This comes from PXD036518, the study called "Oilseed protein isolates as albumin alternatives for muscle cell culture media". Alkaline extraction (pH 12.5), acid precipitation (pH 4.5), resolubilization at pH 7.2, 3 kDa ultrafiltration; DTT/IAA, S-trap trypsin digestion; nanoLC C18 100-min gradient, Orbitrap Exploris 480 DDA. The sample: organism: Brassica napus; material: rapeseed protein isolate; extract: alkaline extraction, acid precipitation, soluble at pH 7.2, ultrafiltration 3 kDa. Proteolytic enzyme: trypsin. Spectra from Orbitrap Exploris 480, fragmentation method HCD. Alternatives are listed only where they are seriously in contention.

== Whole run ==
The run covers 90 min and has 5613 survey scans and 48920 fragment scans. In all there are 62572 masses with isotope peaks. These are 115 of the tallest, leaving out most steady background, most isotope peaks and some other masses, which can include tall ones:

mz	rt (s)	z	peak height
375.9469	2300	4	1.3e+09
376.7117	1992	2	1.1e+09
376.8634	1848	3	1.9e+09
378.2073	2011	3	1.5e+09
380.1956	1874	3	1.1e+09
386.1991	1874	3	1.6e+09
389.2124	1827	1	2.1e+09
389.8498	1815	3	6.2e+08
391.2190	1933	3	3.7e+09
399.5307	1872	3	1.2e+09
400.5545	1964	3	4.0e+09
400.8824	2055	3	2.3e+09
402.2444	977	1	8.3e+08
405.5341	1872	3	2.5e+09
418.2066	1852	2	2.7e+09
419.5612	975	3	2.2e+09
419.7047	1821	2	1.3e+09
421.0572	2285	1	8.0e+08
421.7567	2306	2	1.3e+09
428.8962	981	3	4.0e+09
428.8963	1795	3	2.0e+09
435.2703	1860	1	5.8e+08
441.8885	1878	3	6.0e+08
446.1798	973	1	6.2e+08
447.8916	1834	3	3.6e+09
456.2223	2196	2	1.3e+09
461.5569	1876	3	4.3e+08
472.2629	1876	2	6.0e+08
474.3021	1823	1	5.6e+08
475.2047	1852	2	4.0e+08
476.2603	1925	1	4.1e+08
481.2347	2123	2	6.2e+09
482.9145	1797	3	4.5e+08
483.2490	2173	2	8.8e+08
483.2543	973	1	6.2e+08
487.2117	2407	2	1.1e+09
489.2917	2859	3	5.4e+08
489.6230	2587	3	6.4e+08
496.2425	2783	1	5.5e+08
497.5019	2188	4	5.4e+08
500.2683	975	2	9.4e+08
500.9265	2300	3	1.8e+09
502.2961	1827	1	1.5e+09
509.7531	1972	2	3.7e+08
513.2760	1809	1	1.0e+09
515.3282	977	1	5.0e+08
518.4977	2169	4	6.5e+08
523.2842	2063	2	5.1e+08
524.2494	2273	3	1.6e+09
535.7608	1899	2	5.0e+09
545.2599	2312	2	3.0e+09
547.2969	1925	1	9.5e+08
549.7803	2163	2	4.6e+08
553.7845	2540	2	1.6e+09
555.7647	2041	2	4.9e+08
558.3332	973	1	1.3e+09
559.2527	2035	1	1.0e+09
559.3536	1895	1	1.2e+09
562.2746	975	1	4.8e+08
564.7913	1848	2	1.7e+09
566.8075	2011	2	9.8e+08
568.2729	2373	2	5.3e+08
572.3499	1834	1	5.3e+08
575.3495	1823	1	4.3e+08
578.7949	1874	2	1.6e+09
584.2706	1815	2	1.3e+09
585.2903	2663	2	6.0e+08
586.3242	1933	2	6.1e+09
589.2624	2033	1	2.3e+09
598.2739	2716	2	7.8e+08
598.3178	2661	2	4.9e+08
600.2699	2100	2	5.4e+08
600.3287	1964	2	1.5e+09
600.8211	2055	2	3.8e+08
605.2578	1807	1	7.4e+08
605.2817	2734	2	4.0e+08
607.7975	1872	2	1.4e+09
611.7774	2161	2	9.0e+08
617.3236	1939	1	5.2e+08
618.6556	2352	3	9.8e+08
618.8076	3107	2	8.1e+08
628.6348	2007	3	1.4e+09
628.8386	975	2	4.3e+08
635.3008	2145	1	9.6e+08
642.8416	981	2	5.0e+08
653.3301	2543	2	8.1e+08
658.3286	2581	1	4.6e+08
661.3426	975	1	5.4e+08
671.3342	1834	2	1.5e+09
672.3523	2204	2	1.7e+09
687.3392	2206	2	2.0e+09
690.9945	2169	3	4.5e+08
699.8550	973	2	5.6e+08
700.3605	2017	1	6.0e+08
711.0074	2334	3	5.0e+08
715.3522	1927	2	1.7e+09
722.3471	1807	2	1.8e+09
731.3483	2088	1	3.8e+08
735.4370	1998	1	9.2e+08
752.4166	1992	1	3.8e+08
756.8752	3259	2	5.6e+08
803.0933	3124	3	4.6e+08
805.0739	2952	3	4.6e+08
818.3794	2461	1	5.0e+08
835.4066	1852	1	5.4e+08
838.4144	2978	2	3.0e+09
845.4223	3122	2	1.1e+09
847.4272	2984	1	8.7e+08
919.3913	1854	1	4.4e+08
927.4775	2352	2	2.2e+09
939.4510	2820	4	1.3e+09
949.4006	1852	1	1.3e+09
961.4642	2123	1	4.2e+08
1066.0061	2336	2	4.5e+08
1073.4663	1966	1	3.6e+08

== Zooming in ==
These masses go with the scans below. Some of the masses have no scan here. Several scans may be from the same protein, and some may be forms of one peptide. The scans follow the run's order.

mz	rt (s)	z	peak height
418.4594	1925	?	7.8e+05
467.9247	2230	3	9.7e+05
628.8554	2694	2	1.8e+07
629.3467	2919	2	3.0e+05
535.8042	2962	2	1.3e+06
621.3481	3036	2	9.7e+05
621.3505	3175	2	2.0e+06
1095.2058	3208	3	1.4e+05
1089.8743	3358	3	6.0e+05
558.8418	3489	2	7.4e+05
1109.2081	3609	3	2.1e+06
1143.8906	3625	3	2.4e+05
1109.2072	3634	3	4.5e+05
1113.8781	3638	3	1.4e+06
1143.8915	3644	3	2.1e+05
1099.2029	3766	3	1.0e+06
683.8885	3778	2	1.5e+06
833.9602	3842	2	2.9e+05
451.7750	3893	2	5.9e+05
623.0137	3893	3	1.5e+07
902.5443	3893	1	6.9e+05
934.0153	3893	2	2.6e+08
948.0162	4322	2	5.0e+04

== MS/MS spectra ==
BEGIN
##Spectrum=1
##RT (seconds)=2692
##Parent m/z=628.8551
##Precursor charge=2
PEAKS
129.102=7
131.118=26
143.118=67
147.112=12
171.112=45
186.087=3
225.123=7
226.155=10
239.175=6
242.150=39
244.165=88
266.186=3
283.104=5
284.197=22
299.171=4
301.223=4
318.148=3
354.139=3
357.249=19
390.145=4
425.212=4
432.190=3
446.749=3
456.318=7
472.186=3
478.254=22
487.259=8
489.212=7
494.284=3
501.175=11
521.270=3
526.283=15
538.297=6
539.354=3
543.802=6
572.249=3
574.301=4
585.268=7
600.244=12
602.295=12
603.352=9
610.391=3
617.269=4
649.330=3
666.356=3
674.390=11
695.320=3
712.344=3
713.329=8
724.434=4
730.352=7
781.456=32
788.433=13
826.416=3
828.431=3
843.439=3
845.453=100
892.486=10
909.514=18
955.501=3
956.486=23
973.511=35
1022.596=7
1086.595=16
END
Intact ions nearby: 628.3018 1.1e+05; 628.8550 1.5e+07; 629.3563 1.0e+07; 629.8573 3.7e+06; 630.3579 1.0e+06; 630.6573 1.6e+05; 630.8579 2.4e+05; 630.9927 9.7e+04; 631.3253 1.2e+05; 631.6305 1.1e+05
Matched peaks: 147.112 -> y1 +K; 244.165 -> y2 +P; 357.249 -> y3 +L; 456.318 -> y4 +V; 603.352 -> y5 +M[+15.9949]; 674.390 -> y6 +A; 788.433 -> y7 +N; 845.453 -> y8 +G; 973.511 -> y9 +Q; 487.259 -> y9^2; 1086.595 -> y10 +L; 543.802 -> y10^2; 171.112 -> b2 +GI; 284.197 -> b3 +L; 129.102 -> y1-H2O; 226.155 -> y2-H2O; 539.354 -> y5-CH4SO; 610.391 -> y6-CH4SO; 724.434 -> y7-CH4SO; 781.456 -> y8-CH4SO; 828.431 -> y8-NH3; 909.514 -> y9-CH4SO; 956.486 -> y9-NH3; 1022.596 -> y10-CH4SO; 266.186 -> b3-H2O; 143.118 -> a2; 186.087 -> int QG; 242.150 -> int LQ; 299.171 -> int LQG; 318.148 -> int AM[+15.9949]V; 390.145 -> int GNAM[+15.9949]; 432.190 -> int NAM[+15.9949]V
Peptide matches: {"GILQGNAM[+15.9949]VLPK": 0.50, "GIIQGNAM[+15.9949]VLPK": 0.50}
The I/L forms fit the peaks equally well.

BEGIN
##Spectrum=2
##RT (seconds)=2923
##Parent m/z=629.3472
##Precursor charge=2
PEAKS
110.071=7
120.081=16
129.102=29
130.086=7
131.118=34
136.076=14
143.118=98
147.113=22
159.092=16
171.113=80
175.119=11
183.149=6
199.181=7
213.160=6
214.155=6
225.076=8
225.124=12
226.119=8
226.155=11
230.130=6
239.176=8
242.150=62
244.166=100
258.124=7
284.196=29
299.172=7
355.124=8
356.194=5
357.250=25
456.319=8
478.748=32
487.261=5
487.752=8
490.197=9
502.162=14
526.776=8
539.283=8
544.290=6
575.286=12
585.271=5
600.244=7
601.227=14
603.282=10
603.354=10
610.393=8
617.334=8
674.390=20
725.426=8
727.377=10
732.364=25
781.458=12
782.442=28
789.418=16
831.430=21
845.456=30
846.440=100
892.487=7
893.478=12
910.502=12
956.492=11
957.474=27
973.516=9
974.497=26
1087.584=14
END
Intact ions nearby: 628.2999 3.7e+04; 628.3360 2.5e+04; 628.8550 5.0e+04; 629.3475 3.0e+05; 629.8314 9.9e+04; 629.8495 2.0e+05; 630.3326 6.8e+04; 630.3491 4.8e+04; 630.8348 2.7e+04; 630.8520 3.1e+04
Matched peaks: 147.113 -> y1 +K; 244.166 -> y2 +P; 357.250 -> y3 +L; 456.319 -> y4 +V; 603.354 -> y5 +M[+15.9949]; 674.390 -> y6 +A; 789.418 -> y7 +N[+0.9840]; 846.440 -> y8 +G; 974.497 -> y9 +Q; 487.752 -> y9^2; 1087.584 -> y10 +L; 544.290 -> y10^2; 171.113 -> b2 +GI; 284.196 -> b3 +L; 129.102 -> y1-H2O; 130.086 -> y1-NH3; 226.155 -> y2-H2O; 610.393 -> y6-CH4SO; 782.442 -> y8-CH4SO; 910.502 -> y9-CH4SO; 957.474 -> y9-NH3; 143.118 -> a2; 213.160 -> int VL; 214.155 -> int LQ-CO; 242.150 -> int LQ; 299.172 -> int LQG
Peptide matches: {"GILQGN[+0.9840]AM[+15.9949]VLPK": 0.50, "GIIQGN[+0.9840]AM[+15.9949]VLPK": 0.50}
The I/L forms fit the peaks equally well.

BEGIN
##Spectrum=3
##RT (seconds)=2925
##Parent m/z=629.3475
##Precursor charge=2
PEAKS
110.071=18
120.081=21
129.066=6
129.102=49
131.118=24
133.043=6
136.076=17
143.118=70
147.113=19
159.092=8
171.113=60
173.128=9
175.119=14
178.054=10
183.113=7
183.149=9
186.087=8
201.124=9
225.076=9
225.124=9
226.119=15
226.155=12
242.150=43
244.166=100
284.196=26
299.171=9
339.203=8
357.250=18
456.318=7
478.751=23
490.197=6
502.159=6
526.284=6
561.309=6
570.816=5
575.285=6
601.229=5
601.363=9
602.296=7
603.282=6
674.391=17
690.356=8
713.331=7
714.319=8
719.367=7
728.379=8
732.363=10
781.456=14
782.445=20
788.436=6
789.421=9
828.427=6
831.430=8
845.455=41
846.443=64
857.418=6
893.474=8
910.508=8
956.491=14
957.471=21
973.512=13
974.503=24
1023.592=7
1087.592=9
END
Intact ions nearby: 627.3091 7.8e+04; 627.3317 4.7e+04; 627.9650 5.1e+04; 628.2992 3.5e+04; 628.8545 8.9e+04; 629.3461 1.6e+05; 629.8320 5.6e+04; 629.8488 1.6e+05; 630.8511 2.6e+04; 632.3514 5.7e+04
Matched peaks: 147.113 -> y1 +K; 244.166 -> y2 +P; 357.250 -> y3 +L; 456.318 -> y4 +V; 674.391 -> y6 +AM[+15.9949]; 789.421 -> y7 +N[+0.9840]; 846.443 -> y8 +G; 974.503 -> y9 +Q; 1087.592 -> y10 +L; 171.113 -> b2 +GI; 284.196 -> b3 +L; 129.102 -> y1-H2O; 226.155 -> y2-H2O; 782.445 -> y8-CH4SO; 957.471 -> y9-NH3; 143.118 -> a2; 186.087 -> int QG; 242.150 -> int LQ; 299.171 -> int LQG
Peptide matches: {"GILQGN[+0.9840]AM[+15.9949]VLPK": 0.45, "GIIQGN[+0.9840]AM[+15.9949]VLPK": 0.45, "GILQ[+0.9840]GNAM[+15.9949]VLPK": 0.05}

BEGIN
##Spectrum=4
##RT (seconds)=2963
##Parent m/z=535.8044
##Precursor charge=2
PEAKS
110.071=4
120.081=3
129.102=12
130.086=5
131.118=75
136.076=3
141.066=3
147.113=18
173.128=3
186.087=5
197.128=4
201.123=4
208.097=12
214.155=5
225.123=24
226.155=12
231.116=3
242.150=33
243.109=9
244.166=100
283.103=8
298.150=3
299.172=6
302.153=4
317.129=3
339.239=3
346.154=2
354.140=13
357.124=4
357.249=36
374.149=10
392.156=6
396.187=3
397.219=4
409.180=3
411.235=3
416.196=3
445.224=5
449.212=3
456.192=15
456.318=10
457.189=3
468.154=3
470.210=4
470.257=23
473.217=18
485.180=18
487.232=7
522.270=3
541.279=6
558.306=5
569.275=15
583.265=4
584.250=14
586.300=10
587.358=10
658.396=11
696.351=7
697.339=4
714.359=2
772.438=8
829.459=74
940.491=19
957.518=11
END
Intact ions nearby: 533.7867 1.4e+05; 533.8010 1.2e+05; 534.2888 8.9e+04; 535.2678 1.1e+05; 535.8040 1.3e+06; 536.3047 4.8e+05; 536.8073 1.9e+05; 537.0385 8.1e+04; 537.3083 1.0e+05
Matched peaks: 147.113 -> y1 +K; 244.166 -> y2 +P; 357.249 -> y3 +L; 456.318 -> y4 +V; 587.358 -> y5 +M; 658.396 -> y6 +A; 772.438 -> y7 +N; 829.459 -> y8 +G; 957.518 -> y9 +Q; 242.150 -> b2 +LQ; 299.172 -> b3 +G; 714.359 -> b7; 129.102 -> y1-H2O; 130.086 -> y1-NH3; 226.155 -> y2-H2O; 339.239 -> y3-H2O; 940.491 -> y9-NH3; 225.123 -> b2-NH3; 396.187 -> b4-NH3; 696.351 -> b7-H2O; 697.339 -> b7-NH3; 214.155 -> a2; 186.087 -> int QG; 231.116 -> int MV; 243.109 -> int GNA; 302.153 -> int AMV; 317.129 -> int NAM; 374.149 -> int GNAM; 416.196 -> int NAMV
Peptide matches: {"LQGNAMVLPK": 0.50, "IQGNAMVLPK": 0.50}
The I/L forms fit the peaks equally well.

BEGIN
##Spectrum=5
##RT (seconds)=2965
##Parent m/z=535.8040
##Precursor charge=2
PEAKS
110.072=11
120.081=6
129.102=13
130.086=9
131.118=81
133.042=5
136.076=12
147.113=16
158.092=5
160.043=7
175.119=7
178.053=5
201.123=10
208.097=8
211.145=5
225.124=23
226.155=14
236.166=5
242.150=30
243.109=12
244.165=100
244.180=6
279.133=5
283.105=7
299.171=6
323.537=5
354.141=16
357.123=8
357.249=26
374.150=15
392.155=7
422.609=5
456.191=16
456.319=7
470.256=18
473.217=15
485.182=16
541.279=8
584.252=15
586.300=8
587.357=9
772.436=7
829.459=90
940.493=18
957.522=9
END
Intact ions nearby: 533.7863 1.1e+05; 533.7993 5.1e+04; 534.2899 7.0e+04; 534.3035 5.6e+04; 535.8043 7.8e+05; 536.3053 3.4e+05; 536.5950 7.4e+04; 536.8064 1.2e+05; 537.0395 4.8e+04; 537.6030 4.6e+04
Matched peaks: 147.113 -> y1 +K; 244.165 -> y2 +P; 357.249 -> y3 +L; 456.319 -> y4 +V; 587.357 -> y5 +M; 772.436 -> y7 +NA; 829.459 -> y8 +G; 957.522 -> y9 +Q; 242.150 -> b2 +LQ; 299.171 -> b3 +G; 129.102 -> y1-H2O; 130.086 -> y1-NH3; 226.155 -> y2-H2O; 940.493 -> y9-NH3; 225.124 -> b2-NH3; 211.145 -> int LP; 243.109 -> int GNA; 374.150 -> int GNAM
Peptide matches: {"LQGNAMVLPK": 0.50, "IQGNAMVLPK": 0.50}
The I/L forms fit the peaks equally well.

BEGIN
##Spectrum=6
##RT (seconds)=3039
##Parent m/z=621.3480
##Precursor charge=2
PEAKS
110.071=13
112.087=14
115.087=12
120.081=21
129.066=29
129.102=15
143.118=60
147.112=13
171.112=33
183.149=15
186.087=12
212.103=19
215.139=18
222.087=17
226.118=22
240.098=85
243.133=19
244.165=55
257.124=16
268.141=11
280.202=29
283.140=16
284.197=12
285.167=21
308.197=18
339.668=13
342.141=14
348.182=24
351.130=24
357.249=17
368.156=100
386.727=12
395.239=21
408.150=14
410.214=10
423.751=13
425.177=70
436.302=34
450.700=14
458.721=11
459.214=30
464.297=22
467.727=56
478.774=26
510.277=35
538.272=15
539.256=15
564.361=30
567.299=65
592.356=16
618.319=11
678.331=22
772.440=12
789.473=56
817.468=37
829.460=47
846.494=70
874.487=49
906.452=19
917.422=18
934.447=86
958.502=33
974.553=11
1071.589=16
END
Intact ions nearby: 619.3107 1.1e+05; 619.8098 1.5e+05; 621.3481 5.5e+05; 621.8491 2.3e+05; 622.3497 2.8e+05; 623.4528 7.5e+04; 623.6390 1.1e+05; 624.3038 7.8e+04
Matched peaks: 147.112 -> y1 +K; 244.165 -> y2 +P; 357.249 -> y3 +L; 772.440 -> y7; 386.727 -> y7^2; 829.460 -> y8 +G; 958.502 -> y9 +Q[+0.9840]; 1071.589 -> y10 +L; 171.112 -> b2 +GI; 284.197 -> b3 +L; 129.102 -> y1-H2O; 143.118 -> a2
Peptide matches: {"GILQ[+0.9840]GNAMVLPK": 0.50, "GIIQ[+0.9840]GNAMVLPK": 0.50}
The I/L forms fit the peaks equally well.

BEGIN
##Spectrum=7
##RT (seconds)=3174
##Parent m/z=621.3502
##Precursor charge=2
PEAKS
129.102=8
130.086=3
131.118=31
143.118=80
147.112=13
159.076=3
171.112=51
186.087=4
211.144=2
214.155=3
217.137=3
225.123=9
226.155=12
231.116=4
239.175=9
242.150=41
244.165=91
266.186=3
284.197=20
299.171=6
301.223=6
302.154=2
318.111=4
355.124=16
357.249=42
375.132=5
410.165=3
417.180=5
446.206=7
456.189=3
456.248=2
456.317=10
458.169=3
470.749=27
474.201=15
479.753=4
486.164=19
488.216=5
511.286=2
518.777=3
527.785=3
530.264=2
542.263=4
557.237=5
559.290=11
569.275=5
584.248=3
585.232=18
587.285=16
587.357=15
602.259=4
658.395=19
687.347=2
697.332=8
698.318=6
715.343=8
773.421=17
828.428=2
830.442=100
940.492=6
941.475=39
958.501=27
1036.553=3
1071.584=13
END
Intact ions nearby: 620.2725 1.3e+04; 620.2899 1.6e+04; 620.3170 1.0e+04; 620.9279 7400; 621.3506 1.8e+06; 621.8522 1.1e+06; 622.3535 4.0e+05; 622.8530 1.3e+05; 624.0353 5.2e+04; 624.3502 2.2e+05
Matched peaks: 147.112 -> y1 +K; 244.165 -> y2 +P; 357.249 -> y3 +L; 456.317 -> y4 +V; 587.357 -> y5 +M; 658.395 -> y6 +A; 773.421 -> y7 +N[+0.9840]; 830.442 -> y8 +G; 958.501 -> y9 +Q; 479.753 -> y9^2; 1071.584 -> y10 +L; 171.112 -> b2 +GI; 284.197 -> b3 +L; 129.102 -> y1-H2O; 130.086 -> y1-NH3; 226.155 -> y2-H2O; 941.475 -> y9-NH3; 527.785 -> y10-NH3^2; 266.186 -> b3-H2O; 143.118 -> a2; 186.087 -> int QG; 211.144 -> int LP; 214.155 -> int LQ-CO; 231.116 -> int MV; 242.150 -> int LQ; 299.171 -> int LQG; 302.154 -> int AMV; 318.111 -> int N[+0.9840]AM; 375.132 -> int GN[+0.9840]AM; 417.180 -> int N[+0.9840]AMV
Peptide matches: {"GILQGN[+0.9840]AMVLPK": 0.50, "GIIQGN[+0.9840]AMVLPK": 0.50}
The I/L forms fit the peaks equally well.

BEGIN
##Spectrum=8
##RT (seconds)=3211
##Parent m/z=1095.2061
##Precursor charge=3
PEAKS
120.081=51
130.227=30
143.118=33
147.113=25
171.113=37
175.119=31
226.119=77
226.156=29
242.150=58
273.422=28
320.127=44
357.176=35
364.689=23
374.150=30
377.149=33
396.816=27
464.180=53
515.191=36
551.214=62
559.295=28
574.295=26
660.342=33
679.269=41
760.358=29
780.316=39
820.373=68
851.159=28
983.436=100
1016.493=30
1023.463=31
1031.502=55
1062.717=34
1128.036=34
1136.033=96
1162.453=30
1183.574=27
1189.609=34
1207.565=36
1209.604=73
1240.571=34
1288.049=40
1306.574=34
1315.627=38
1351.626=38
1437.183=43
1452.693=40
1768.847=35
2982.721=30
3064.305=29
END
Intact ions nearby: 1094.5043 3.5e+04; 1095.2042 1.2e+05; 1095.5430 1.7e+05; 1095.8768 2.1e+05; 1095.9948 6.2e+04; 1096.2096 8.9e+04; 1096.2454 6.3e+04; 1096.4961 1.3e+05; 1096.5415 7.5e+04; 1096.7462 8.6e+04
Matched peaks: 175.119 -> y1 +R; 559.295 -> y5; 660.342 -> y6 +T; 820.373 -> y7 +C[+57.0215]; 983.436 -> y8 +Y; 1209.604 -> y10 +IL; 1452.693 -> y12 +NE; 1023.463 -> y17^2; 1136.033 -> y19^2 +PK; 1315.627 -> y22^2 +M[+15.9949]VL; 171.113 -> b2 +GI; 1183.574 -> y20-H2O^2; 143.118 -> a2; 357.176 -> int NEI
Peptide matches: {"GILQGNAM[+15.9949]VLPKYNMNANEILYC[+57.0215]TQGQAR": 0.90}

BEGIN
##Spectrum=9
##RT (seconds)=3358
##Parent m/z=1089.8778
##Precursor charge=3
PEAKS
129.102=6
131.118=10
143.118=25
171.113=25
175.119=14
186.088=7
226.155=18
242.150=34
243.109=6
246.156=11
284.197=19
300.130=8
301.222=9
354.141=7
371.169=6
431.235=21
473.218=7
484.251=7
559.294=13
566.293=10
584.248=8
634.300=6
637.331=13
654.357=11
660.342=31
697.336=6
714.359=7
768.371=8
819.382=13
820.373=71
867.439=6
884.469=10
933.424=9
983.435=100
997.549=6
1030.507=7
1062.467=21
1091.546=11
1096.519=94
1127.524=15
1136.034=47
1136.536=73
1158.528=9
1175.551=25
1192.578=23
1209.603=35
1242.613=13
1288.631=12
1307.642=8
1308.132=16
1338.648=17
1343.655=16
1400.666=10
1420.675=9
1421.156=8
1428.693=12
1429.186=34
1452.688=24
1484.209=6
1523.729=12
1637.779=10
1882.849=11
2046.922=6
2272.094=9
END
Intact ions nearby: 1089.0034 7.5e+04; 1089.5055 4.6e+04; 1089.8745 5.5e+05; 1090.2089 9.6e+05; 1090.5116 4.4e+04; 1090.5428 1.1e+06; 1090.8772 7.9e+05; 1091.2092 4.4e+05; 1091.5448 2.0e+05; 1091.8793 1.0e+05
Against scan 8, the neutral mass is about 15.98 Da lighter. The peaks in common include that scan's y1, y5, y6, y7, y8, y10, y12 and y19^2. Shifted by that mass, divided by the ion's charge: scan 8's y22^2 to 1307.642.
Matched peaks: 175.119 -> y1 +R; 246.156 -> y2 +A; 431.235 -> y4 +GQ; 559.294 -> y5 +Q; 660.342 -> y6 +T; 820.373 -> y7 +C[+57.0215]; 983.435 -> y8 +Y; 1096.519 -> y9 +L; 1209.603 -> y10 +I; 1338.648 -> y11 +E; 1452.688 -> y12 +N; 1523.729 -> y13 +A; 1637.779 -> y14 +N; 819.382 -> y14^2; 1882.849 -> y16 +NM; 1136.034 -> y19^2 +PKY; 1192.578 -> y20^2 +L; 1307.642 -> y22^2 +MV; 1428.693 -> y25^2 +GNA; 171.113 -> b2 +GI; 284.197 -> b3 +L; 654.357 -> b7; 884.469 -> b9 +MV; 997.549 -> b10 +L; 933.424 -> y16-NH3^2; 1127.524 -> y19-NH3^2; 1484.209 -> y26-NH3^2; 566.293 -> b6-NH3; 637.331 -> b7-NH3; 768.371 -> b8-NH3; 867.439 -> b9-NH3; 143.118 -> a2; 186.088 -> int QG; 226.155 -> int PK; 242.150 -> int LQ; 243.109 -> int GNA; 300.130 -> int QGN; 371.169 -> int QGNA; 634.300 -> int PKYNM; 1136.536 -> y19^2 isotope; 1429.186 -> y25^2 isotope
Peptide matches: {"GILQGNAMVLPKYNMNANEILYC[+57.0215]TQGQAR": 0.99}

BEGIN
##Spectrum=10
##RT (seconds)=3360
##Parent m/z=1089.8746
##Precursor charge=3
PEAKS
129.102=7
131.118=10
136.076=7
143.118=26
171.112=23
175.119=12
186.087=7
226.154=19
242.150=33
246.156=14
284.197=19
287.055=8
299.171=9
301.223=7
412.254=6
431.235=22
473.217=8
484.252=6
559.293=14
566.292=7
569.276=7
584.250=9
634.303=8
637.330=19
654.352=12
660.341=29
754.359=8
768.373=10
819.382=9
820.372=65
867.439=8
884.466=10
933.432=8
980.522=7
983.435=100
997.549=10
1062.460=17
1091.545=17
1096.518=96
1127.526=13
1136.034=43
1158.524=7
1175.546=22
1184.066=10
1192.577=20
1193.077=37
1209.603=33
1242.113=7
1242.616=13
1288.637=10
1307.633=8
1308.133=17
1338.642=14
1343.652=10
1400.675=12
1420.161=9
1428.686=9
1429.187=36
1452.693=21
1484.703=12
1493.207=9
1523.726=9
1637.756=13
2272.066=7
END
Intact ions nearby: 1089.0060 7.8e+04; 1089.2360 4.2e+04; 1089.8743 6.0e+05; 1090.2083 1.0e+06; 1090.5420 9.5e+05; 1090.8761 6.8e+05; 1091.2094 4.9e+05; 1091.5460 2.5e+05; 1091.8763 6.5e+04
Same precursor as scan 9 and at about the same time. The peaks in common include scan 9's y12, y13, y14, y14^2, y19^2, y20^2, y22^2 and y25^2.
Matched peaks: 175.119 -> y1 +R; 246.156 -> y2 +A; 431.235 -> y4 +GQ; 559.293 -> y5 +Q; 660.341 -> y6 +T; 820.372 -> y7 +C[+57.0215]; 983.435 -> y8 +Y; 1096.518 -> y9 +L; 1209.603 -> y10 +I; 1338.642 -> y11 +E; 1452.693 -> y12 +N; 1523.726 -> y13 +A; 1637.756 -> y14 +N; 819.382 -> y14^2; 1136.034 -> y19^2; 1192.577 -> y20^2 +L; 1242.113 -> y21^2 +V; 1307.633 -> y22^2 +M; 1428.686 -> y25^2 +GNA; 171.112 -> b2 +GI; 284.197 -> b3 +L; 412.254 -> b4 +Q; 654.352 -> b7 +GNA; 884.466 -> b9 +MV; 997.549 -> b10 +L; 1127.526 -> y19-NH3^2; 1184.066 -> y20-NH3^2; 1420.161 -> y25-NH3^2; 566.292 -> b6-NH3; 637.330 -> b7-NH3; 768.373 -> b8-NH3; 867.439 -> b9-NH3; 980.522 -> b10-NH3; 143.118 -> a2; 186.087 -> int QG; 226.154 -> int PK; 242.150 -> int LQ; 299.171 -> int LQG; 634.303 -> int PKYNM; 136.076 -> imm. Y; 1193.077 -> y20^2 isotope; 1242.616 -> y21^2 isotope; 1308.133 -> y22^2 isotope
Peptide matches: {"GILQGNAMVLPKYNMNANEILYC[+57.0215]TQGQAR": 0.99}

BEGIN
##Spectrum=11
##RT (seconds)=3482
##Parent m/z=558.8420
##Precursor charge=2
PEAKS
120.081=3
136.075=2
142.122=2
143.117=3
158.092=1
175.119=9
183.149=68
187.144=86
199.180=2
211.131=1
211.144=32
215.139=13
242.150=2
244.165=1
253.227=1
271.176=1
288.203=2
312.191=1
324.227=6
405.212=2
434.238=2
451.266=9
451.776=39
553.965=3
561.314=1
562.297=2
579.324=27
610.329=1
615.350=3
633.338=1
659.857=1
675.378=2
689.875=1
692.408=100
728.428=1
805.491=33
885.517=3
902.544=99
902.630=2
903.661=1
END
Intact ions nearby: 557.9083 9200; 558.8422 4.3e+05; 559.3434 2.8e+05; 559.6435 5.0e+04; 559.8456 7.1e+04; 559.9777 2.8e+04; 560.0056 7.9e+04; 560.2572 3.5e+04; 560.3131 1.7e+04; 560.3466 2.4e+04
Matched peaks: 175.119 -> y1 +R; 288.203 -> y2 +I; 451.266 -> y3 +Y; 579.324 -> y4 +Q; 692.408 -> y5 +L; 805.491 -> y6 +I; 902.544 -> y7 +P; 451.776 -> y7^2; 215.139 -> b2 +TL; 312.191 -> b3 +P; 158.092 -> y1-NH3; 271.176 -> y2-NH3; 434.238 -> y3-NH3; 561.314 -> y4-H2O; 562.297 -> y4-NH3; 675.378 -> y5-NH3; 885.517 -> y7-NH3; 187.144 -> a2; 183.149 -> int LP-CO; 211.144 -> int LP; 242.150 -> int LQ; 324.227 -> int LPI; 405.212 -> int LQY; 615.350 -> int PILQY; 728.428 -> int PILQYI; 136.075 -> imm. Y
Peptide matches: {"TLPILQYIR": 0.99}

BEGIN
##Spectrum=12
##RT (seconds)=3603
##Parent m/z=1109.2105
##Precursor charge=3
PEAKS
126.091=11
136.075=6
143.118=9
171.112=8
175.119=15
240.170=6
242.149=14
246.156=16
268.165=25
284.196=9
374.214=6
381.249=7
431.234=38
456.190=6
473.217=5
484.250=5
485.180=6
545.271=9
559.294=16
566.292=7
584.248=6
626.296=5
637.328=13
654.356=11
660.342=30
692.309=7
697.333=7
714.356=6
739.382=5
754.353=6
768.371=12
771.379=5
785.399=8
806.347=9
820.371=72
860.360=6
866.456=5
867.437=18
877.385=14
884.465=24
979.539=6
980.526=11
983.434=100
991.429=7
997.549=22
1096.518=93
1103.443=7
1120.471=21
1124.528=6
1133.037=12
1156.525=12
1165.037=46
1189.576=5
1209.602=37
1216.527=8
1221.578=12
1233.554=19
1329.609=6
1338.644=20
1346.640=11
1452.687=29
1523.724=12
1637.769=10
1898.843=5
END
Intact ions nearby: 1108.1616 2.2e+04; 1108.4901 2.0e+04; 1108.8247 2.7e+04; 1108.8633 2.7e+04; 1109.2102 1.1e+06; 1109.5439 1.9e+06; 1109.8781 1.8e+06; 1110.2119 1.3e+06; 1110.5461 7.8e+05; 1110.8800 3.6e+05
Against scan 8, the neutral mass is about 42.01 Da heavier. The peaks in common include that scan's b2, y1, y5, y6, y7, y8, y10 and y12.
Matched peaks: 175.119 -> y1 +R; 246.156 -> y2 +A; 374.214 -> y3 +Q; 431.234 -> y4 +G; 559.294 -> y5 +Q; 660.342 -> y6 +T; 820.371 -> y7 +C[+57.0215]; 983.434 -> y8 +Y; 1096.518 -> y9 +L; 1209.602 -> y10 +I; 1338.644 -> y11 +E; 1452.687 -> y12 +N; 1523.724 -> y13 +A; 1637.769 -> y14 +N; 1898.843 -> y16 +NM[+15.9949]; 1165.037 -> y19^2 +PK[+42.0106]Y; 1221.578 -> y20^2 +L; 171.112 -> b2 +GI; 284.196 -> b3 +L; 654.356 -> b7; 785.399 -> b8 +M; 884.465 -> b9 +V; 997.549 -> b10 +L; 1133.037 -> y19-CH4SO^2; 1156.525 -> y19-NH3^2; 1189.576 -> y20-CH4SO^2; 566.292 -> b6-NH3; 637.328 -> b7-NH3; 768.371 -> b8-NH3; 866.456 -> b9-H2O; 867.437 -> b9-NH3; 979.539 -> b10-H2O; 980.526 -> b10-NH3; 143.118 -> a2; 240.170 -> int PK[+42.0106]-CO; 242.149 -> int LQ; 268.165 -> int PK[+42.0106]; 381.249 -> int LPK[+42.0106]; 545.271 -> int PK[+42.0106]YN; 692.309 -> int PK[+42.0106]YNM[+15.9949]; 806.347 -> int PK[+42.0106]YNM[+15.9949]N; 126.091 -> imm. K(ac)-NH3; 136.075 -> imm. Y
Peptide matches: {"GILQGNAMVLPK[+42.0106]YNM[+15.9949]NANEILYC[+57.0215]TQGQAR": 0.85}

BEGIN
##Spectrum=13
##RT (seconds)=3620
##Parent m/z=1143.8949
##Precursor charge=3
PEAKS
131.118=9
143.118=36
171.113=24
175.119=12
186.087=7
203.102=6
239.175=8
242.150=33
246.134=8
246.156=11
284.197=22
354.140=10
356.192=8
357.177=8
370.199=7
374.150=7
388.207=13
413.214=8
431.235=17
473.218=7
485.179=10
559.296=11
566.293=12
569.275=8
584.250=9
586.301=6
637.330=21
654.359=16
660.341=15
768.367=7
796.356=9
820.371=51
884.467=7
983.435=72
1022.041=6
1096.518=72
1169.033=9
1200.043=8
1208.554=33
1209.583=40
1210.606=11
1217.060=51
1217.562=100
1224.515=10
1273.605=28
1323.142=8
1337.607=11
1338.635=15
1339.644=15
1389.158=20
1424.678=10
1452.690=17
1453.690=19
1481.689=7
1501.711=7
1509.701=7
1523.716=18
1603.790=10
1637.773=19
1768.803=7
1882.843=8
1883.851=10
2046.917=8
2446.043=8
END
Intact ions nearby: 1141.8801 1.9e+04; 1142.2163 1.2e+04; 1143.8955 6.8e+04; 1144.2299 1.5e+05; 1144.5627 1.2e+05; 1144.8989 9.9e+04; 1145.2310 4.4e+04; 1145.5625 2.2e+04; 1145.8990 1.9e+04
Relative to scan 9, the neutral mass is about 162.05 Da heavier. Shared peaks include scan 9's y7, y8, y9, y11, y12, y13, y14 and y16. Moved by the same mass, divided by the ion's charge: that scan's y19^2 to 1217.060, y20^2 to 1273.605, y25^2 to 1509.701.
Matched peaks: 175.119 -> y1 +R; 246.156 -> y2 +A; 431.235 -> y4 +GQ; 559.296 -> y5 +Q; 660.341 -> y6 +T; 820.371 -> y7 +C[+57.0215]; 983.435 -> y8 +Y; 1096.518 -> y9 +L; 1338.635 -> y11 +EI; 1452.690 -> y12 +N; 1523.716 -> y13 +A; 1637.773 -> y14 +N; 1768.803 -> y15 +M; 1882.843 -> y16 +N; 1217.060 -> y19^2 +PK[+162.0528]Y; 1273.605 -> y20^2 +L; 1323.142 -> y21^2 +V; 1509.701 -> y25^2; 171.113 -> b2 +GI; 284.197 -> b3 +L; 654.359 -> b7; 884.467 -> b9 +MV; 1208.554 -> y19-NH3^2; 566.293 -> b6-NH3; 637.330 -> b7-NH3; 768.367 -> b8-NH3; 143.118 -> a2; 186.087 -> int QG; 242.150 -> int LQ; 357.177 -> int NEI; 374.150 -> int GNAM; 388.207 -> int PK[+162.0528]; 413.214 -> int LQGN; 796.356 -> int PK[+162.0528]YNM; 1217.562 -> y19^2 isotope; 1339.644 -> y11 isotope; 1453.690 -> y12 isotope; 1883.851 -> y16 isotope
Peptide matches: {"GILQGNAMVLPK[+162.0528]YNMNANEILYC[+57.0215]TQGQAR": 0.65}

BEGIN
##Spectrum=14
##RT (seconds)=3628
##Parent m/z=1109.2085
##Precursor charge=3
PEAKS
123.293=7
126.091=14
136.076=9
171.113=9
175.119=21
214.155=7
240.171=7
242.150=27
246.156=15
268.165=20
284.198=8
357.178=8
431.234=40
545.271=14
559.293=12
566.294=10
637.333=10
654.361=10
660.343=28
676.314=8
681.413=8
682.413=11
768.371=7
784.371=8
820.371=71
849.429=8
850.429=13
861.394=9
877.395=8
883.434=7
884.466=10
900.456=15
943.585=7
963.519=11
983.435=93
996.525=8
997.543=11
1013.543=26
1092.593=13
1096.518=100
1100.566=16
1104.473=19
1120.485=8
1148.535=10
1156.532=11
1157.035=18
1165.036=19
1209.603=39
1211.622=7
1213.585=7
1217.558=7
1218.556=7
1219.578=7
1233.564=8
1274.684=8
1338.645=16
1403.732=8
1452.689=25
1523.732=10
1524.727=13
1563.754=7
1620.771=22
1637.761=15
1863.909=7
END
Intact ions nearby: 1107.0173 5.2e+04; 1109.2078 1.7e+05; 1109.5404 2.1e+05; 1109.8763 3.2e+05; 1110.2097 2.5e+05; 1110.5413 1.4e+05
Relative to scan 9, the neutral mass is about 57.99 Da heavier. Recurring here: scan 9's y7, y8, y9, y10, y11, y12, y13 and y14. Shifted by that mass, divided by the ion's charge: scan 9's y19^2 to 1165.036.
Matched peaks: 175.119 -> y1 +R; 246.156 -> y2 +A; 431.234 -> y4 +GQ; 559.293 -> y5 +Q; 660.343 -> y6 +T; 820.371 -> y7 +C[+57.0215]; 983.435 -> y8 +Y; 1096.518 -> y9 +L; 1209.603 -> y10 +I; 1338.645 -> y11 +E; 1452.689 -> y12 +N; 1523.732 -> y13 +A; 1637.761 -> y14 +N; 1165.036 -> y19^2; 171.113 -> b2 +GI; 284.198 -> b3 +L; 654.361 -> b7; 884.466 -> b9 +MV; 997.543 -> b10 +L; 1156.532 -> y19-NH3^2; 566.294 -> b6-NH3; 637.333 -> b7-NH3; 768.371 -> b8-NH3; 214.155 -> int LQ-CO; 242.150 -> int LQ; 357.178 -> int NEI; 136.076 -> imm. Y; 1157.035 -> y19-NH3^2 isotope; 1524.727 -> y13 isotope
Peptide matches: {"GILQGNAMVLPK[+58.0055]YNMNANEILYC[+57.0215]TQGQAR": 0.70}

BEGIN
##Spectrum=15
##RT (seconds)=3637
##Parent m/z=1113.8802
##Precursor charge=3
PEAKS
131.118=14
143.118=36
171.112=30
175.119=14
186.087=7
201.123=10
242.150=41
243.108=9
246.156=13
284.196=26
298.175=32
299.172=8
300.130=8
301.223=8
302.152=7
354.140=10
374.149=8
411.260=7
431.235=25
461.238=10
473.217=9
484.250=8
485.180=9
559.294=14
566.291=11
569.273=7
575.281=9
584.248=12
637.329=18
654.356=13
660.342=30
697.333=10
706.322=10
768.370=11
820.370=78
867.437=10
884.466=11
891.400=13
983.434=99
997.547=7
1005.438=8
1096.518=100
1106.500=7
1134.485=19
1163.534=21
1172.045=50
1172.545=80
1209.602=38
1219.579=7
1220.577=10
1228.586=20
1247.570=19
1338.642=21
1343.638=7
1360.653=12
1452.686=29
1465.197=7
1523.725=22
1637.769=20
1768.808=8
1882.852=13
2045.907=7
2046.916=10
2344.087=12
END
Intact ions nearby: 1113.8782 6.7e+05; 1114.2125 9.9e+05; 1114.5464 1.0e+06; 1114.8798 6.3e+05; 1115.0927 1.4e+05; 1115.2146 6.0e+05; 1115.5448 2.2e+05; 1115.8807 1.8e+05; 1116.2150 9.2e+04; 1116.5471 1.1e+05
Against scan 9, this peptide measures about 72.01 Da heavier. Shared peaks include scan 9's y8, y9, y10, y11, y12, y13, y14 and y16. Shifted by that mass, divided by the ion's charge: that scan's y19^2 to 1172.045, y20^2 to 1228.586, y22^2 to 1343.638.
Matched peaks: 175.119 -> y1 +R; 246.156 -> y2 +A; 431.235 -> y4 +GQ; 559.294 -> y5 +Q; 660.342 -> y6 +T; 820.370 -> y7 +C[+57.0215]; 983.434 -> y8 +Y; 1096.518 -> y9 +L; 1209.602 -> y10 +I; 1338.642 -> y11 +E; 1452.686 -> y12 +N; 1523.725 -> y13 +A; 1637.769 -> y14 +N; 1768.808 -> y15 +M; 1882.852 -> y16 +N; 2045.907 -> y17 +Y; 1172.045 -> y19^2 +PK[+72.0211]; 1228.586 -> y20^2 +L; 1343.638 -> y22^2 +MV; 171.112 -> b2 +GI; 284.196 -> b3 +L; 654.356 -> b7; 884.466 -> b9 +MV; 997.547 -> b10 +L; 1163.534 -> y19-NH3^2; 1219.579 -> y20-H2O^2; 566.291 -> b6-NH3; 637.329 -> b7-NH3; 768.370 -> b8-NH3; 867.437 -> b9-NH3; 143.118 -> a2; 186.087 -> int QG; 242.150 -> int LQ; 243.108 -> int GNA; 298.175 -> int PK[+72.0211]; 299.172 -> int LQG; 300.130 -> int QGN; 302.152 -> int AMV; 374.149 -> int GNAM; 411.260 -> int LPK[+72.0211]; 461.238 -> int PK[+72.0211]Y; 575.281 -> int PK[+72.0211]YN; 706.322 -> int PK[+72.0211]YNM; 1172.545 -> y19^2 isotope; 2046.916 -> y17 isotope
Peptide matches: {"GILQGNAMVLPK[+72.0211]YNMNANEILYC[+57.0215]TQGQAR": 0.75}

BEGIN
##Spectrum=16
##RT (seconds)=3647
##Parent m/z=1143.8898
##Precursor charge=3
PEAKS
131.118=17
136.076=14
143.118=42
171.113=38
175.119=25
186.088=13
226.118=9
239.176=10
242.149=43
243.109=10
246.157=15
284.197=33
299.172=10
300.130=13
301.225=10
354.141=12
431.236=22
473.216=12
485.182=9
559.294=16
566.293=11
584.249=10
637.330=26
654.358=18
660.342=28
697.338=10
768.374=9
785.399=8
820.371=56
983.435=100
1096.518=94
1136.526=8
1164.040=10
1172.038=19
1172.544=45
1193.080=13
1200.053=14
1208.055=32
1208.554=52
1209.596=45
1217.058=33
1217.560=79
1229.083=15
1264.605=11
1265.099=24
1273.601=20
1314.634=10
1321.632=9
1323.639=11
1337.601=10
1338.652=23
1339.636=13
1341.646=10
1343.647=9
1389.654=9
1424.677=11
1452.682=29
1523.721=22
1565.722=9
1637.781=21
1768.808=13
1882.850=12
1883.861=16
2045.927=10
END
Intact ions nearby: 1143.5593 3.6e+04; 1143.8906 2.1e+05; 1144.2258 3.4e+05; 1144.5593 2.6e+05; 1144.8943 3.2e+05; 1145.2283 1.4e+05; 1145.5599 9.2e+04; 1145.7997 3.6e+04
Against scan 9, this peptide measures about 162.04 Da heavier. The peaks in common include that scan's y8, y9, y10, y11, y12, y13, y14 and y16. Moved by the same mass, divided by the ion's charge: that scan's y19^2 to 1217.058, y20^2 to 1273.601.
Matched peaks: 175.119 -> y1 +R; 246.157 -> y2 +A; 431.236 -> y4 +GQ; 559.294 -> y5 +Q; 660.342 -> y6 +T; 820.371 -> y7 +C[+57.0215]; 983.435 -> y8 +Y; 1096.518 -> y9 +L; 1209.596 -> y10 +I; 1338.652 -> y11 +E; 1452.682 -> y12 +N; 1523.721 -> y13 +A; 1637.781 -> y14 +N; 1768.808 -> y15 +M; 1882.850 -> y16 +N; 2045.927 -> y17 +Y; 1217.058 -> y19^2 +PK[+162.0528]; 1273.601 -> y20^2 +L; 171.113 -> b2 +GI; 284.197 -> b3 +L; 654.358 -> b7; 785.399 -> b8 +M; 1321.632 -> y11-NH3; 1208.055 -> y19-H2O^2; 1208.554 -> y19-NH3^2; 1264.605 -> y20-H2O^2; 1265.099 -> y20-NH3^2; 1314.634 -> y21-NH3^2; 566.293 -> b6-NH3; 637.330 -> b7-NH3; 768.374 -> b8-NH3; 143.118 -> a2; 186.088 -> int QG; 242.149 -> int LQ; 243.109 -> int GNA; 299.172 -> int LQG; 300.130 -> int QGN; 136.076 -> imm. Y; 1217.560 -> y19^2 isotope; 1883.861 -> y16 isotope
Peptide matches: {"GILQGNAMVLPK[+162.0528]YNMNANEILYC[+57.0215]TQGQAR": 0.85}

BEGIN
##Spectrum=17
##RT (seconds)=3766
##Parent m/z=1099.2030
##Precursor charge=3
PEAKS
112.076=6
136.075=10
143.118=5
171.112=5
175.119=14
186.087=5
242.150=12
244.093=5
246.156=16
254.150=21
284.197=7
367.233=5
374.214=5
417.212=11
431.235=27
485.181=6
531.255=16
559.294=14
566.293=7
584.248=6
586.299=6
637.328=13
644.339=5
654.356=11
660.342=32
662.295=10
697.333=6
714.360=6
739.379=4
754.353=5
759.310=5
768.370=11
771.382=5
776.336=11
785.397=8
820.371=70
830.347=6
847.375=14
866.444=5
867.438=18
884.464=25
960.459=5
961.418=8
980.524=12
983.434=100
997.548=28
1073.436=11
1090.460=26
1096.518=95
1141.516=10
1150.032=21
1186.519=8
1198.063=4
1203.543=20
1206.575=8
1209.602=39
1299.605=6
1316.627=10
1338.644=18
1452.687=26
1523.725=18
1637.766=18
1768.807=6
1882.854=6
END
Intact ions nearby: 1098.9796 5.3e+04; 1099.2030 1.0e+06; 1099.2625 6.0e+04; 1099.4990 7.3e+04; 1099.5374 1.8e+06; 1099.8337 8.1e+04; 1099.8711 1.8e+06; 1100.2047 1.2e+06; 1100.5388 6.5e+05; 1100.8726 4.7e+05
Compared with scan 9, the neutral mass is about 27.98 Da heavier. Shared peaks include scan 9's y8, y9, y10, y11, y12, y13, y14 and y16. Moved by the same mass, divided by the ion's charge: that scan's y19^2 to 1150.032, y20^2 to 1206.575.
Matched peaks: 175.119 -> y1 +R; 246.156 -> y2 +A; 374.214 -> y3 +Q; 431.235 -> y4 +G; 559.294 -> y5 +Q; 660.342 -> y6 +T; 820.371 -> y7 +C[+57.0215]; 983.434 -> y8 +Y; 1096.518 -> y9 +L; 1209.602 -> y10 +I; 1338.644 -> y11 +E; 1452.687 -> y12 +N; 1523.725 -> y13 +A; 1637.766 -> y14 +N; 1768.807 -> y15 +M; 1882.854 -> y16 +N; 1150.032 -> y19^2 +PK[+27.9949]Y; 1206.575 -> y20^2 +L; 171.112 -> b2 +GI; 284.197 -> b3 +L; 654.356 -> b7; 785.397 -> b8 +M; 884.464 -> b9 +V; 997.548 -> b10 +L; 1141.516 -> y19-NH3^2; 1198.063 -> y20-NH3^2; 566.293 -> b6-NH3; 637.328 -> b7-NH3; 768.370 -> b8-NH3; 867.438 -> b9-NH3; 980.524 -> b10-NH3; 143.118 -> a2; 186.087 -> int QG; 242.150 -> int LQ; 244.093 -> int NE; 254.150 -> int PK[+27.9949]; 367.233 -> int LPK[+27.9949]; 417.212 -> int PK[+27.9949]Y; 531.255 -> int PK[+27.9949]YN; 662.295 -> int PK[+27.9949]YNM; 776.336 -> int PK[+27.9949]YNMN; 136.075 -> imm. Y
Peptide matches: {"GILQGNAMVLPK[+27.9949]YNMNANEILYC[+57.0215]TQGQAR": 0.90}

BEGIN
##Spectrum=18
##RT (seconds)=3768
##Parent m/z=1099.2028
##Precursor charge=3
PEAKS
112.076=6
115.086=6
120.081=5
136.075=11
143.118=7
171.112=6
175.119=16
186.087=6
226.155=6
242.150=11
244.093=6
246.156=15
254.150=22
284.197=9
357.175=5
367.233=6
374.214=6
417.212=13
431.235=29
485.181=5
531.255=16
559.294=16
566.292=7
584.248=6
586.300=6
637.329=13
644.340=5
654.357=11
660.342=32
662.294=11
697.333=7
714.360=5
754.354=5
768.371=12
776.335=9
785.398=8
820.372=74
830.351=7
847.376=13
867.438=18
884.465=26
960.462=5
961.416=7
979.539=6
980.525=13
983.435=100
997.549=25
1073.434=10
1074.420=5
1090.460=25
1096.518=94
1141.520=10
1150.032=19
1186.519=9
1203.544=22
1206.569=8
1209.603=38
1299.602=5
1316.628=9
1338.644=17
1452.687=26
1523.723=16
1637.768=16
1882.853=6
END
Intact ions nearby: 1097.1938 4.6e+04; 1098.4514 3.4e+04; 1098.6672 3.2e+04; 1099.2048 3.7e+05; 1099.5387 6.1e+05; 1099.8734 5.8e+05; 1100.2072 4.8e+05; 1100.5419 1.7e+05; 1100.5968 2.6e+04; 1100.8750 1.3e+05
The same precursor as scan 17 and at about the same time. Shared peaks include that scan's y10, y11, y12, y13, y14, y16, y19^2 and y20^2.
Matched peaks: 175.119 -> y1 +R; 246.156 -> y2 +A; 374.214 -> y3 +Q; 431.235 -> y4 +G; 559.294 -> y5 +Q; 660.342 -> y6 +T; 820.372 -> y7 +C[+57.0215]; 983.435 -> y8 +Y; 1096.518 -> y9 +L; 1209.603 -> y10 +I; 1338.644 -> y11 +E; 1452.687 -> y12 +N; 1523.723 -> y13 +A; 1637.768 -> y14 +N; 1882.853 -> y16 +NM; 1150.032 -> y19^2 +PK[+27.9949]Y; 1206.569 -> y20^2 +L; 171.112 -> b2 +GI; 284.197 -> b3 +L; 654.357 -> b7; 785.398 -> b8 +M; 884.465 -> b9 +V; 997.549 -> b10 +L; 1141.520 -> y19-NH3^2; 566.292 -> b6-NH3; 637.329 -> b7-NH3; 768.371 -> b8-NH3; 867.438 -> b9-NH3; 979.539 -> b10-H2O; 980.525 -> b10-NH3; 143.118 -> a2; 186.087 -> int QG; 226.155 -> int PK[+27.9949]-CO; 242.150 -> int LQ; 244.093 -> int NE; 254.150 -> int PK[+27.9949]; 357.175 -> int NEI; 367.233 -> int LPK[+27.9949]; 417.212 -> int PK[+27.9949]Y; 531.255 -> int PK[+27.9949]YN; 662.294 -> int PK[+27.9949]YNM; 776.335 -> int PK[+27.9949]YNMN; 136.075 -> imm. Y
Peptide matches: {"GILQGNAMVLPK[+27.9949]YNMNANEILYC[+57.0215]TQGQAR": 0.90}

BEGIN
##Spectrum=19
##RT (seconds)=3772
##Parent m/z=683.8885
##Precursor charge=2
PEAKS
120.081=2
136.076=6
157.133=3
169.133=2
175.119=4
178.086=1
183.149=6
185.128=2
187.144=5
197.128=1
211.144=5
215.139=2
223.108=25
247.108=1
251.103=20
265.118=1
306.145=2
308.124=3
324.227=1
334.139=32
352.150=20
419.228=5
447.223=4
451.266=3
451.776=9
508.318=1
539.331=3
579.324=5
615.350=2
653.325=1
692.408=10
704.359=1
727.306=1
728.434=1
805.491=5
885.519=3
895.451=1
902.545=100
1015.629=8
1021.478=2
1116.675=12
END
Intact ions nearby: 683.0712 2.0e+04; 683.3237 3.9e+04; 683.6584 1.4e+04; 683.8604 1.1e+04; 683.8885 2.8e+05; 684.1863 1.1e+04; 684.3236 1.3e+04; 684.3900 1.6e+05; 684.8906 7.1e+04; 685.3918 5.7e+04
Compared with scan 11, this peptide measures about 250.09 Da heavier. The peaks in common include scan 11's y1, y3, y4, y5, y6, y7 and y7^2.
Matched peaks: 175.119 -> y1 +R; 451.266 -> y3 +YI; 579.324 -> y4 +Q; 692.408 -> y5 +L; 805.491 -> y6 +I; 902.545 -> y7 +P; 451.776 -> y7^2; 1015.629 -> y8 +L; 508.318 -> y8^2; 1116.675 -> y9 +T; 251.103 -> b2 +SY; 352.150 -> b3 +T; 885.519 -> y7-NH3; 334.139 -> b3-H2O; 447.223 -> b4-H2O; 223.108 -> a2; 183.149 -> int LP-CO; 187.144 -> int TL-CO; 197.128 -> int TL-H2O; 211.144 -> int LP; 215.139 -> int TL; 247.108 -> int YT-H2O; 265.118 -> int YT; 324.227 -> int LPI; 615.350 -> int PILQY; 728.434 -> int PILQYI; 136.076 -> imm. Y
Peptide matches: {"SYTLPILQYIR": 0.99}

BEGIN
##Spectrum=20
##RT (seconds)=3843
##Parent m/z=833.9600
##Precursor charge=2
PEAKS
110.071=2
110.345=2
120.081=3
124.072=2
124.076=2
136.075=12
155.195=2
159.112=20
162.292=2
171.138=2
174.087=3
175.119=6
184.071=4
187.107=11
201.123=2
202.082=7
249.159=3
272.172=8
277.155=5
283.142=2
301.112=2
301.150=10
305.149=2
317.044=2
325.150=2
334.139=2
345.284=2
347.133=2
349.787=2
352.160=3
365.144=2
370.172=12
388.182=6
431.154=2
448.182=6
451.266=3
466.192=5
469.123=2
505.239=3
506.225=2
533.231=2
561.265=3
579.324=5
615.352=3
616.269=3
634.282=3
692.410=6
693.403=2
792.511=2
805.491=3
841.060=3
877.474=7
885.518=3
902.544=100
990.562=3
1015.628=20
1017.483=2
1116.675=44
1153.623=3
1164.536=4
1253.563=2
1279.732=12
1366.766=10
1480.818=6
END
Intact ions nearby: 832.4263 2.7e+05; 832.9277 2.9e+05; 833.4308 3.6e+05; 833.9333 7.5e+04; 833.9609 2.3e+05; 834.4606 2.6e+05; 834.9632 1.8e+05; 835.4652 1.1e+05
Compared with scan 19, the neutral mass is about 300.14 Da heavier. Recurring here: scan 19's y1, y3, y4, y5, y6, y7, y8 and y9.
Matched peaks: 175.119 -> y1 +R; 451.266 -> y3 +YI; 579.324 -> y4 +Q; 692.410 -> y5 +L; 805.491 -> y6 +I; 902.544 -> y7 +P; 1015.628 -> y8 +L; 1116.675 -> y9 +T; 1279.732 -> y10 +Y; 1366.766 -> y11 +S; 1480.818 -> y12 +N; 187.107 -> b2 +SV; 301.150 -> b3 +N; 388.182 -> b4 +S; 885.518 -> y7-NH3; 283.142 -> b3-H2O; 370.172 -> b4-H2O; 533.231 -> b5-H2O; 634.282 -> b6-H2O; 159.112 -> a2; 174.087 -> int NS-CO; 184.071 -> int NS-H2O; 202.082 -> int NS; 249.159 -> int YI-CO; 277.155 -> int YI; 347.133 -> int NSY-H2O; 365.144 -> int NSY; 466.192 -> int NSYT; 615.352 -> int PILQY; 136.075 -> imm. Y
Peptide matches: {"SVNSYTLPILQYIR": 0.99}

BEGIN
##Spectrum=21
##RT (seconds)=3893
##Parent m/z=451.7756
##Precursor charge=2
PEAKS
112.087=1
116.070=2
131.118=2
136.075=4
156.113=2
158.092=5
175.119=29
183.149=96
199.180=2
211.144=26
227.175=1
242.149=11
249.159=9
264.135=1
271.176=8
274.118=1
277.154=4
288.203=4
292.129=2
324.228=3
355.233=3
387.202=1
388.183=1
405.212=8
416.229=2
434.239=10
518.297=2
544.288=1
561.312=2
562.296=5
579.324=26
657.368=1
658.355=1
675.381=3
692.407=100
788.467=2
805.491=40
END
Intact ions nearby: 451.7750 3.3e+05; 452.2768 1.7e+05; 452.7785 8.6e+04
Relative to scan 11, this peptide measures about 214.13 Da lighter. Recurring here: scan 11's y1, y2, y4, y5 and y6.
Matched peaks: 175.119 -> y1 +R; 288.203 -> y2 +I; 579.324 -> y4 +QY; 692.407 -> y5 +L; 805.491 -> y6 +I; 211.144 -> b2 +PI; 324.228 -> b3 +L; 158.092 -> y1-NH3; 271.176 -> y2-NH3; 434.239 -> y3-NH3; 561.312 -> y4-H2O; 562.296 -> y4-NH3; 675.381 -> y5-NH3; 788.467 -> y6-NH3; 183.149 -> a2; 199.180 -> int IL-CO; 227.175 -> int IL; 242.149 -> int LQ; 249.159 -> int YI-CO; 264.135 -> int QY-CO; 277.154 -> int YI; 292.129 -> int QY; 355.233 -> int ILQ; 405.212 -> int LQY; 518.297 -> int ILQY; 112.087 -> imm. R-NH3; 136.075 -> imm. Y
Peptide matches: {"PILQYIR": 0.99}

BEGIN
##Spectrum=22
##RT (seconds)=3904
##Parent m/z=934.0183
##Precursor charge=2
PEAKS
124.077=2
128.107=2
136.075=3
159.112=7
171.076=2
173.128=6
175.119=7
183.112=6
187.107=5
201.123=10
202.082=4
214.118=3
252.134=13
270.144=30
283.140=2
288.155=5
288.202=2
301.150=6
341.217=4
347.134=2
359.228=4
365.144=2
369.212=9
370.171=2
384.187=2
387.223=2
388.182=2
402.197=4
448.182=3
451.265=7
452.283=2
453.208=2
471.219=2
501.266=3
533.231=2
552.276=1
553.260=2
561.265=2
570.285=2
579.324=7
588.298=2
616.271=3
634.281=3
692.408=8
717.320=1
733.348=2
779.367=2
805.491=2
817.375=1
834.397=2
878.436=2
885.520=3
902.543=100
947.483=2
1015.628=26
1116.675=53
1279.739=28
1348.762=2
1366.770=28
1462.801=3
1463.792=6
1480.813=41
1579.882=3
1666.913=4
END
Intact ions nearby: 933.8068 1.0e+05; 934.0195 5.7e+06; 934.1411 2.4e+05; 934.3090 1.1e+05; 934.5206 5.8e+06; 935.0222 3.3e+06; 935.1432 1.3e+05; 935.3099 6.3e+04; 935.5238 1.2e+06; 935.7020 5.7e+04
Compared with scan 20, the neutral mass is about 200.12 Da heavier. The peaks in common include scan 20's y5, y6, y7, y8, y9, y10, y11 and y12. Shifted by that mass: scan 20's b2 to 387.223 (b4 here), b3 to 501.266 (b5 here), b4 to 588.298 (b6 here).
Matched peaks: 175.119 -> y1 +R; 288.202 -> y2 +I; 451.265 -> y3 +Y; 579.324 -> y4 +Q; 692.408 -> y5 +L; 805.491 -> y6 +I; 902.543 -> y7 +P; 1015.628 -> y8 +L; 1116.675 -> y9 +T; 1279.739 -> y10 +Y; 1366.770 -> y11 +S; 1480.813 -> y12 +N; 1579.882 -> y13 +V; 1666.913 -> y14 +S; 201.123 -> b2 +VT; 288.155 -> b3 +S; 387.223 -> b4 +V; 501.266 -> b5 +N; 588.298 -> b6 +S; 885.520 -> y7-NH3; 1348.762 -> y11-H2O; 1462.801 -> y12-H2O; 1463.792 -> y12-NH3; 183.112 -> b2-H2O; 270.144 -> b3-H2O; 369.212 -> b4-H2O; 570.285 -> b6-H2O; 733.348 -> b7-H2O; 834.397 -> b8-H2O; 947.483 -> b9-H2O; 173.128 -> a2; 359.228 -> a4; 159.112 -> int SV-CO; 187.107 -> int SV; 202.082 -> int NS; 214.118 -> int VN; 283.140 -> int SVN-H2O; 301.150 -> int SVN; 347.134 -> int NSY-H2O; 365.144 -> int NSY; 388.182 -> int SVNS; 402.197 -> int TSVN; 452.283 -> int PILQ; 136.075 -> imm. Y
Peptide matches: {"VTSVNSYTLPILQYIR": 0.99}

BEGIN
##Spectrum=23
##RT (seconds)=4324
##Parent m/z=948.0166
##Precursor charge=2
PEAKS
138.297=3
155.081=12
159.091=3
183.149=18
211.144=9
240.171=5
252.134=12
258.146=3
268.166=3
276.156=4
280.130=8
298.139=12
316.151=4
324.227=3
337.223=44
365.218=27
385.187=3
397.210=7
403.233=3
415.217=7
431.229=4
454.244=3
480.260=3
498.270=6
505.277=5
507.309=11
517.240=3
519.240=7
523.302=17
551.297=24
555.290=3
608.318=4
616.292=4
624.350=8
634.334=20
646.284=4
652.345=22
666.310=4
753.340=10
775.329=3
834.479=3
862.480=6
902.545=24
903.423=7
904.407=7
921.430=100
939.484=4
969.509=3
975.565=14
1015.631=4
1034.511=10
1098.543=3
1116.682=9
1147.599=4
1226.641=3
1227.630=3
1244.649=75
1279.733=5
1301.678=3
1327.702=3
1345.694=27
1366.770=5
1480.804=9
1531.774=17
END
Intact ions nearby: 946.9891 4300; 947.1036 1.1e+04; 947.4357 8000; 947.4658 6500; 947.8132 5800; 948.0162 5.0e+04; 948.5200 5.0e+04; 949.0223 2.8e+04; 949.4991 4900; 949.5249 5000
Matched peaks: 902.545 -> y7; 1015.631 -> y8 +L; 1116.682 -> y9 +T; 1279.733 -> y10 +Y; 1366.770 -> y11 +S; 1480.804 -> y12 +N; 316.151 -> b3 +[+27.9949]-VTS; 415.217 -> b4 +V; 616.292 -> b6 +NS; 298.139 -> b3-H2O; 397.210 -> b4-H2O
Peptide matches: {"[+27.9949]-VTSVNSYTLPILQYIR": 0.35}

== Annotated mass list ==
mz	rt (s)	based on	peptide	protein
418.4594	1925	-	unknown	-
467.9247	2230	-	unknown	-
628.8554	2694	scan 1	GILQGNAM[+15.9949]VLPK (I or L uncertain)	CRU1
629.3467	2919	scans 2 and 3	GILQGN[+0.9840]AM[+15.9949]VLPK (I or L uncertain)	CRU1
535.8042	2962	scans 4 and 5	LQGNAMVLPK (I or L uncertain)	CRU1
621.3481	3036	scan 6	GILQ[+0.9840]GNAMVLPK (I or L uncertain)	CRU1
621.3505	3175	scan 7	GILQGN[+0.9840]AMVLPK (I or L uncertain)	CRU1
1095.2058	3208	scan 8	GILQGNAM[+15.9949]VLPKYNMNANEILYC[+57.0215]TQGQAR	CRU1
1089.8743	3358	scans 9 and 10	GILQGNAMVLPKYNMNANEILYC[+57.0215]TQGQAR	CRU1
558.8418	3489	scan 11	TLPILQYIR	CRU1
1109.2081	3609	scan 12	GILQGNAMVLPK[+42.0106]YNM[+15.9949]NANEILYC[+57.0215]TQGQAR	CRU1
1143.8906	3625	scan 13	GILQGNAMVLPK[+162.0528]YNMNANEILYC[+57.0215]TQGQAR (uncertain)	CRU1, if the peptide is right
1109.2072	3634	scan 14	GILQGNAMVLPK[+58.0055]YNMNANEILYC[+57.0215]TQGQAR (uncertain)	CRU1, if the peptide is right
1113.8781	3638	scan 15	GILQGNAMVLPK[+72.0211]YNMNANEILYC[+57.0215]TQGQAR (uncertain)	CRU1, if the peptide is right
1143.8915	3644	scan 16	GILQGNAMVLPK[+162.0528]YNMNANEILYC[+57.0215]TQGQAR	CRU1
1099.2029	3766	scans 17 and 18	GILQGNAMVLPK[+27.9949]YNMNANEILYC[+57.0215]TQGQAR	CRU1
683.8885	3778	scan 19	SYTLPILQYIR	CRU1
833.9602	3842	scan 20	SVNSYTLPILQYIR	CRU1
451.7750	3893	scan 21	PILQYIR	CRU1
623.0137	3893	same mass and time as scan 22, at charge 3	VTSVNSYTLPILQYIR	CRU1
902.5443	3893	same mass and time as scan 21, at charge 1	PILQYIR	CRU1
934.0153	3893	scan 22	VTSVNSYTLPILQYIR	CRU1
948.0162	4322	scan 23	[+27.9949]-VTSVNSYTLPILQYIR (only a guess)	CRU1, if the peptide is right

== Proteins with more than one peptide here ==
- Scans 1, 2, 3, 4, 5, 6, 7, 8, 9, 10, 11, 12, 16, 17, 18, 19, 20, 21 and 22: 8 peptides of Cruciferin CRU1 (CRU1, P33525). These scans cover residues 350-365 and 371-399 of its 509 residues. Scans 13, 14, 15 and 23 may belong here too.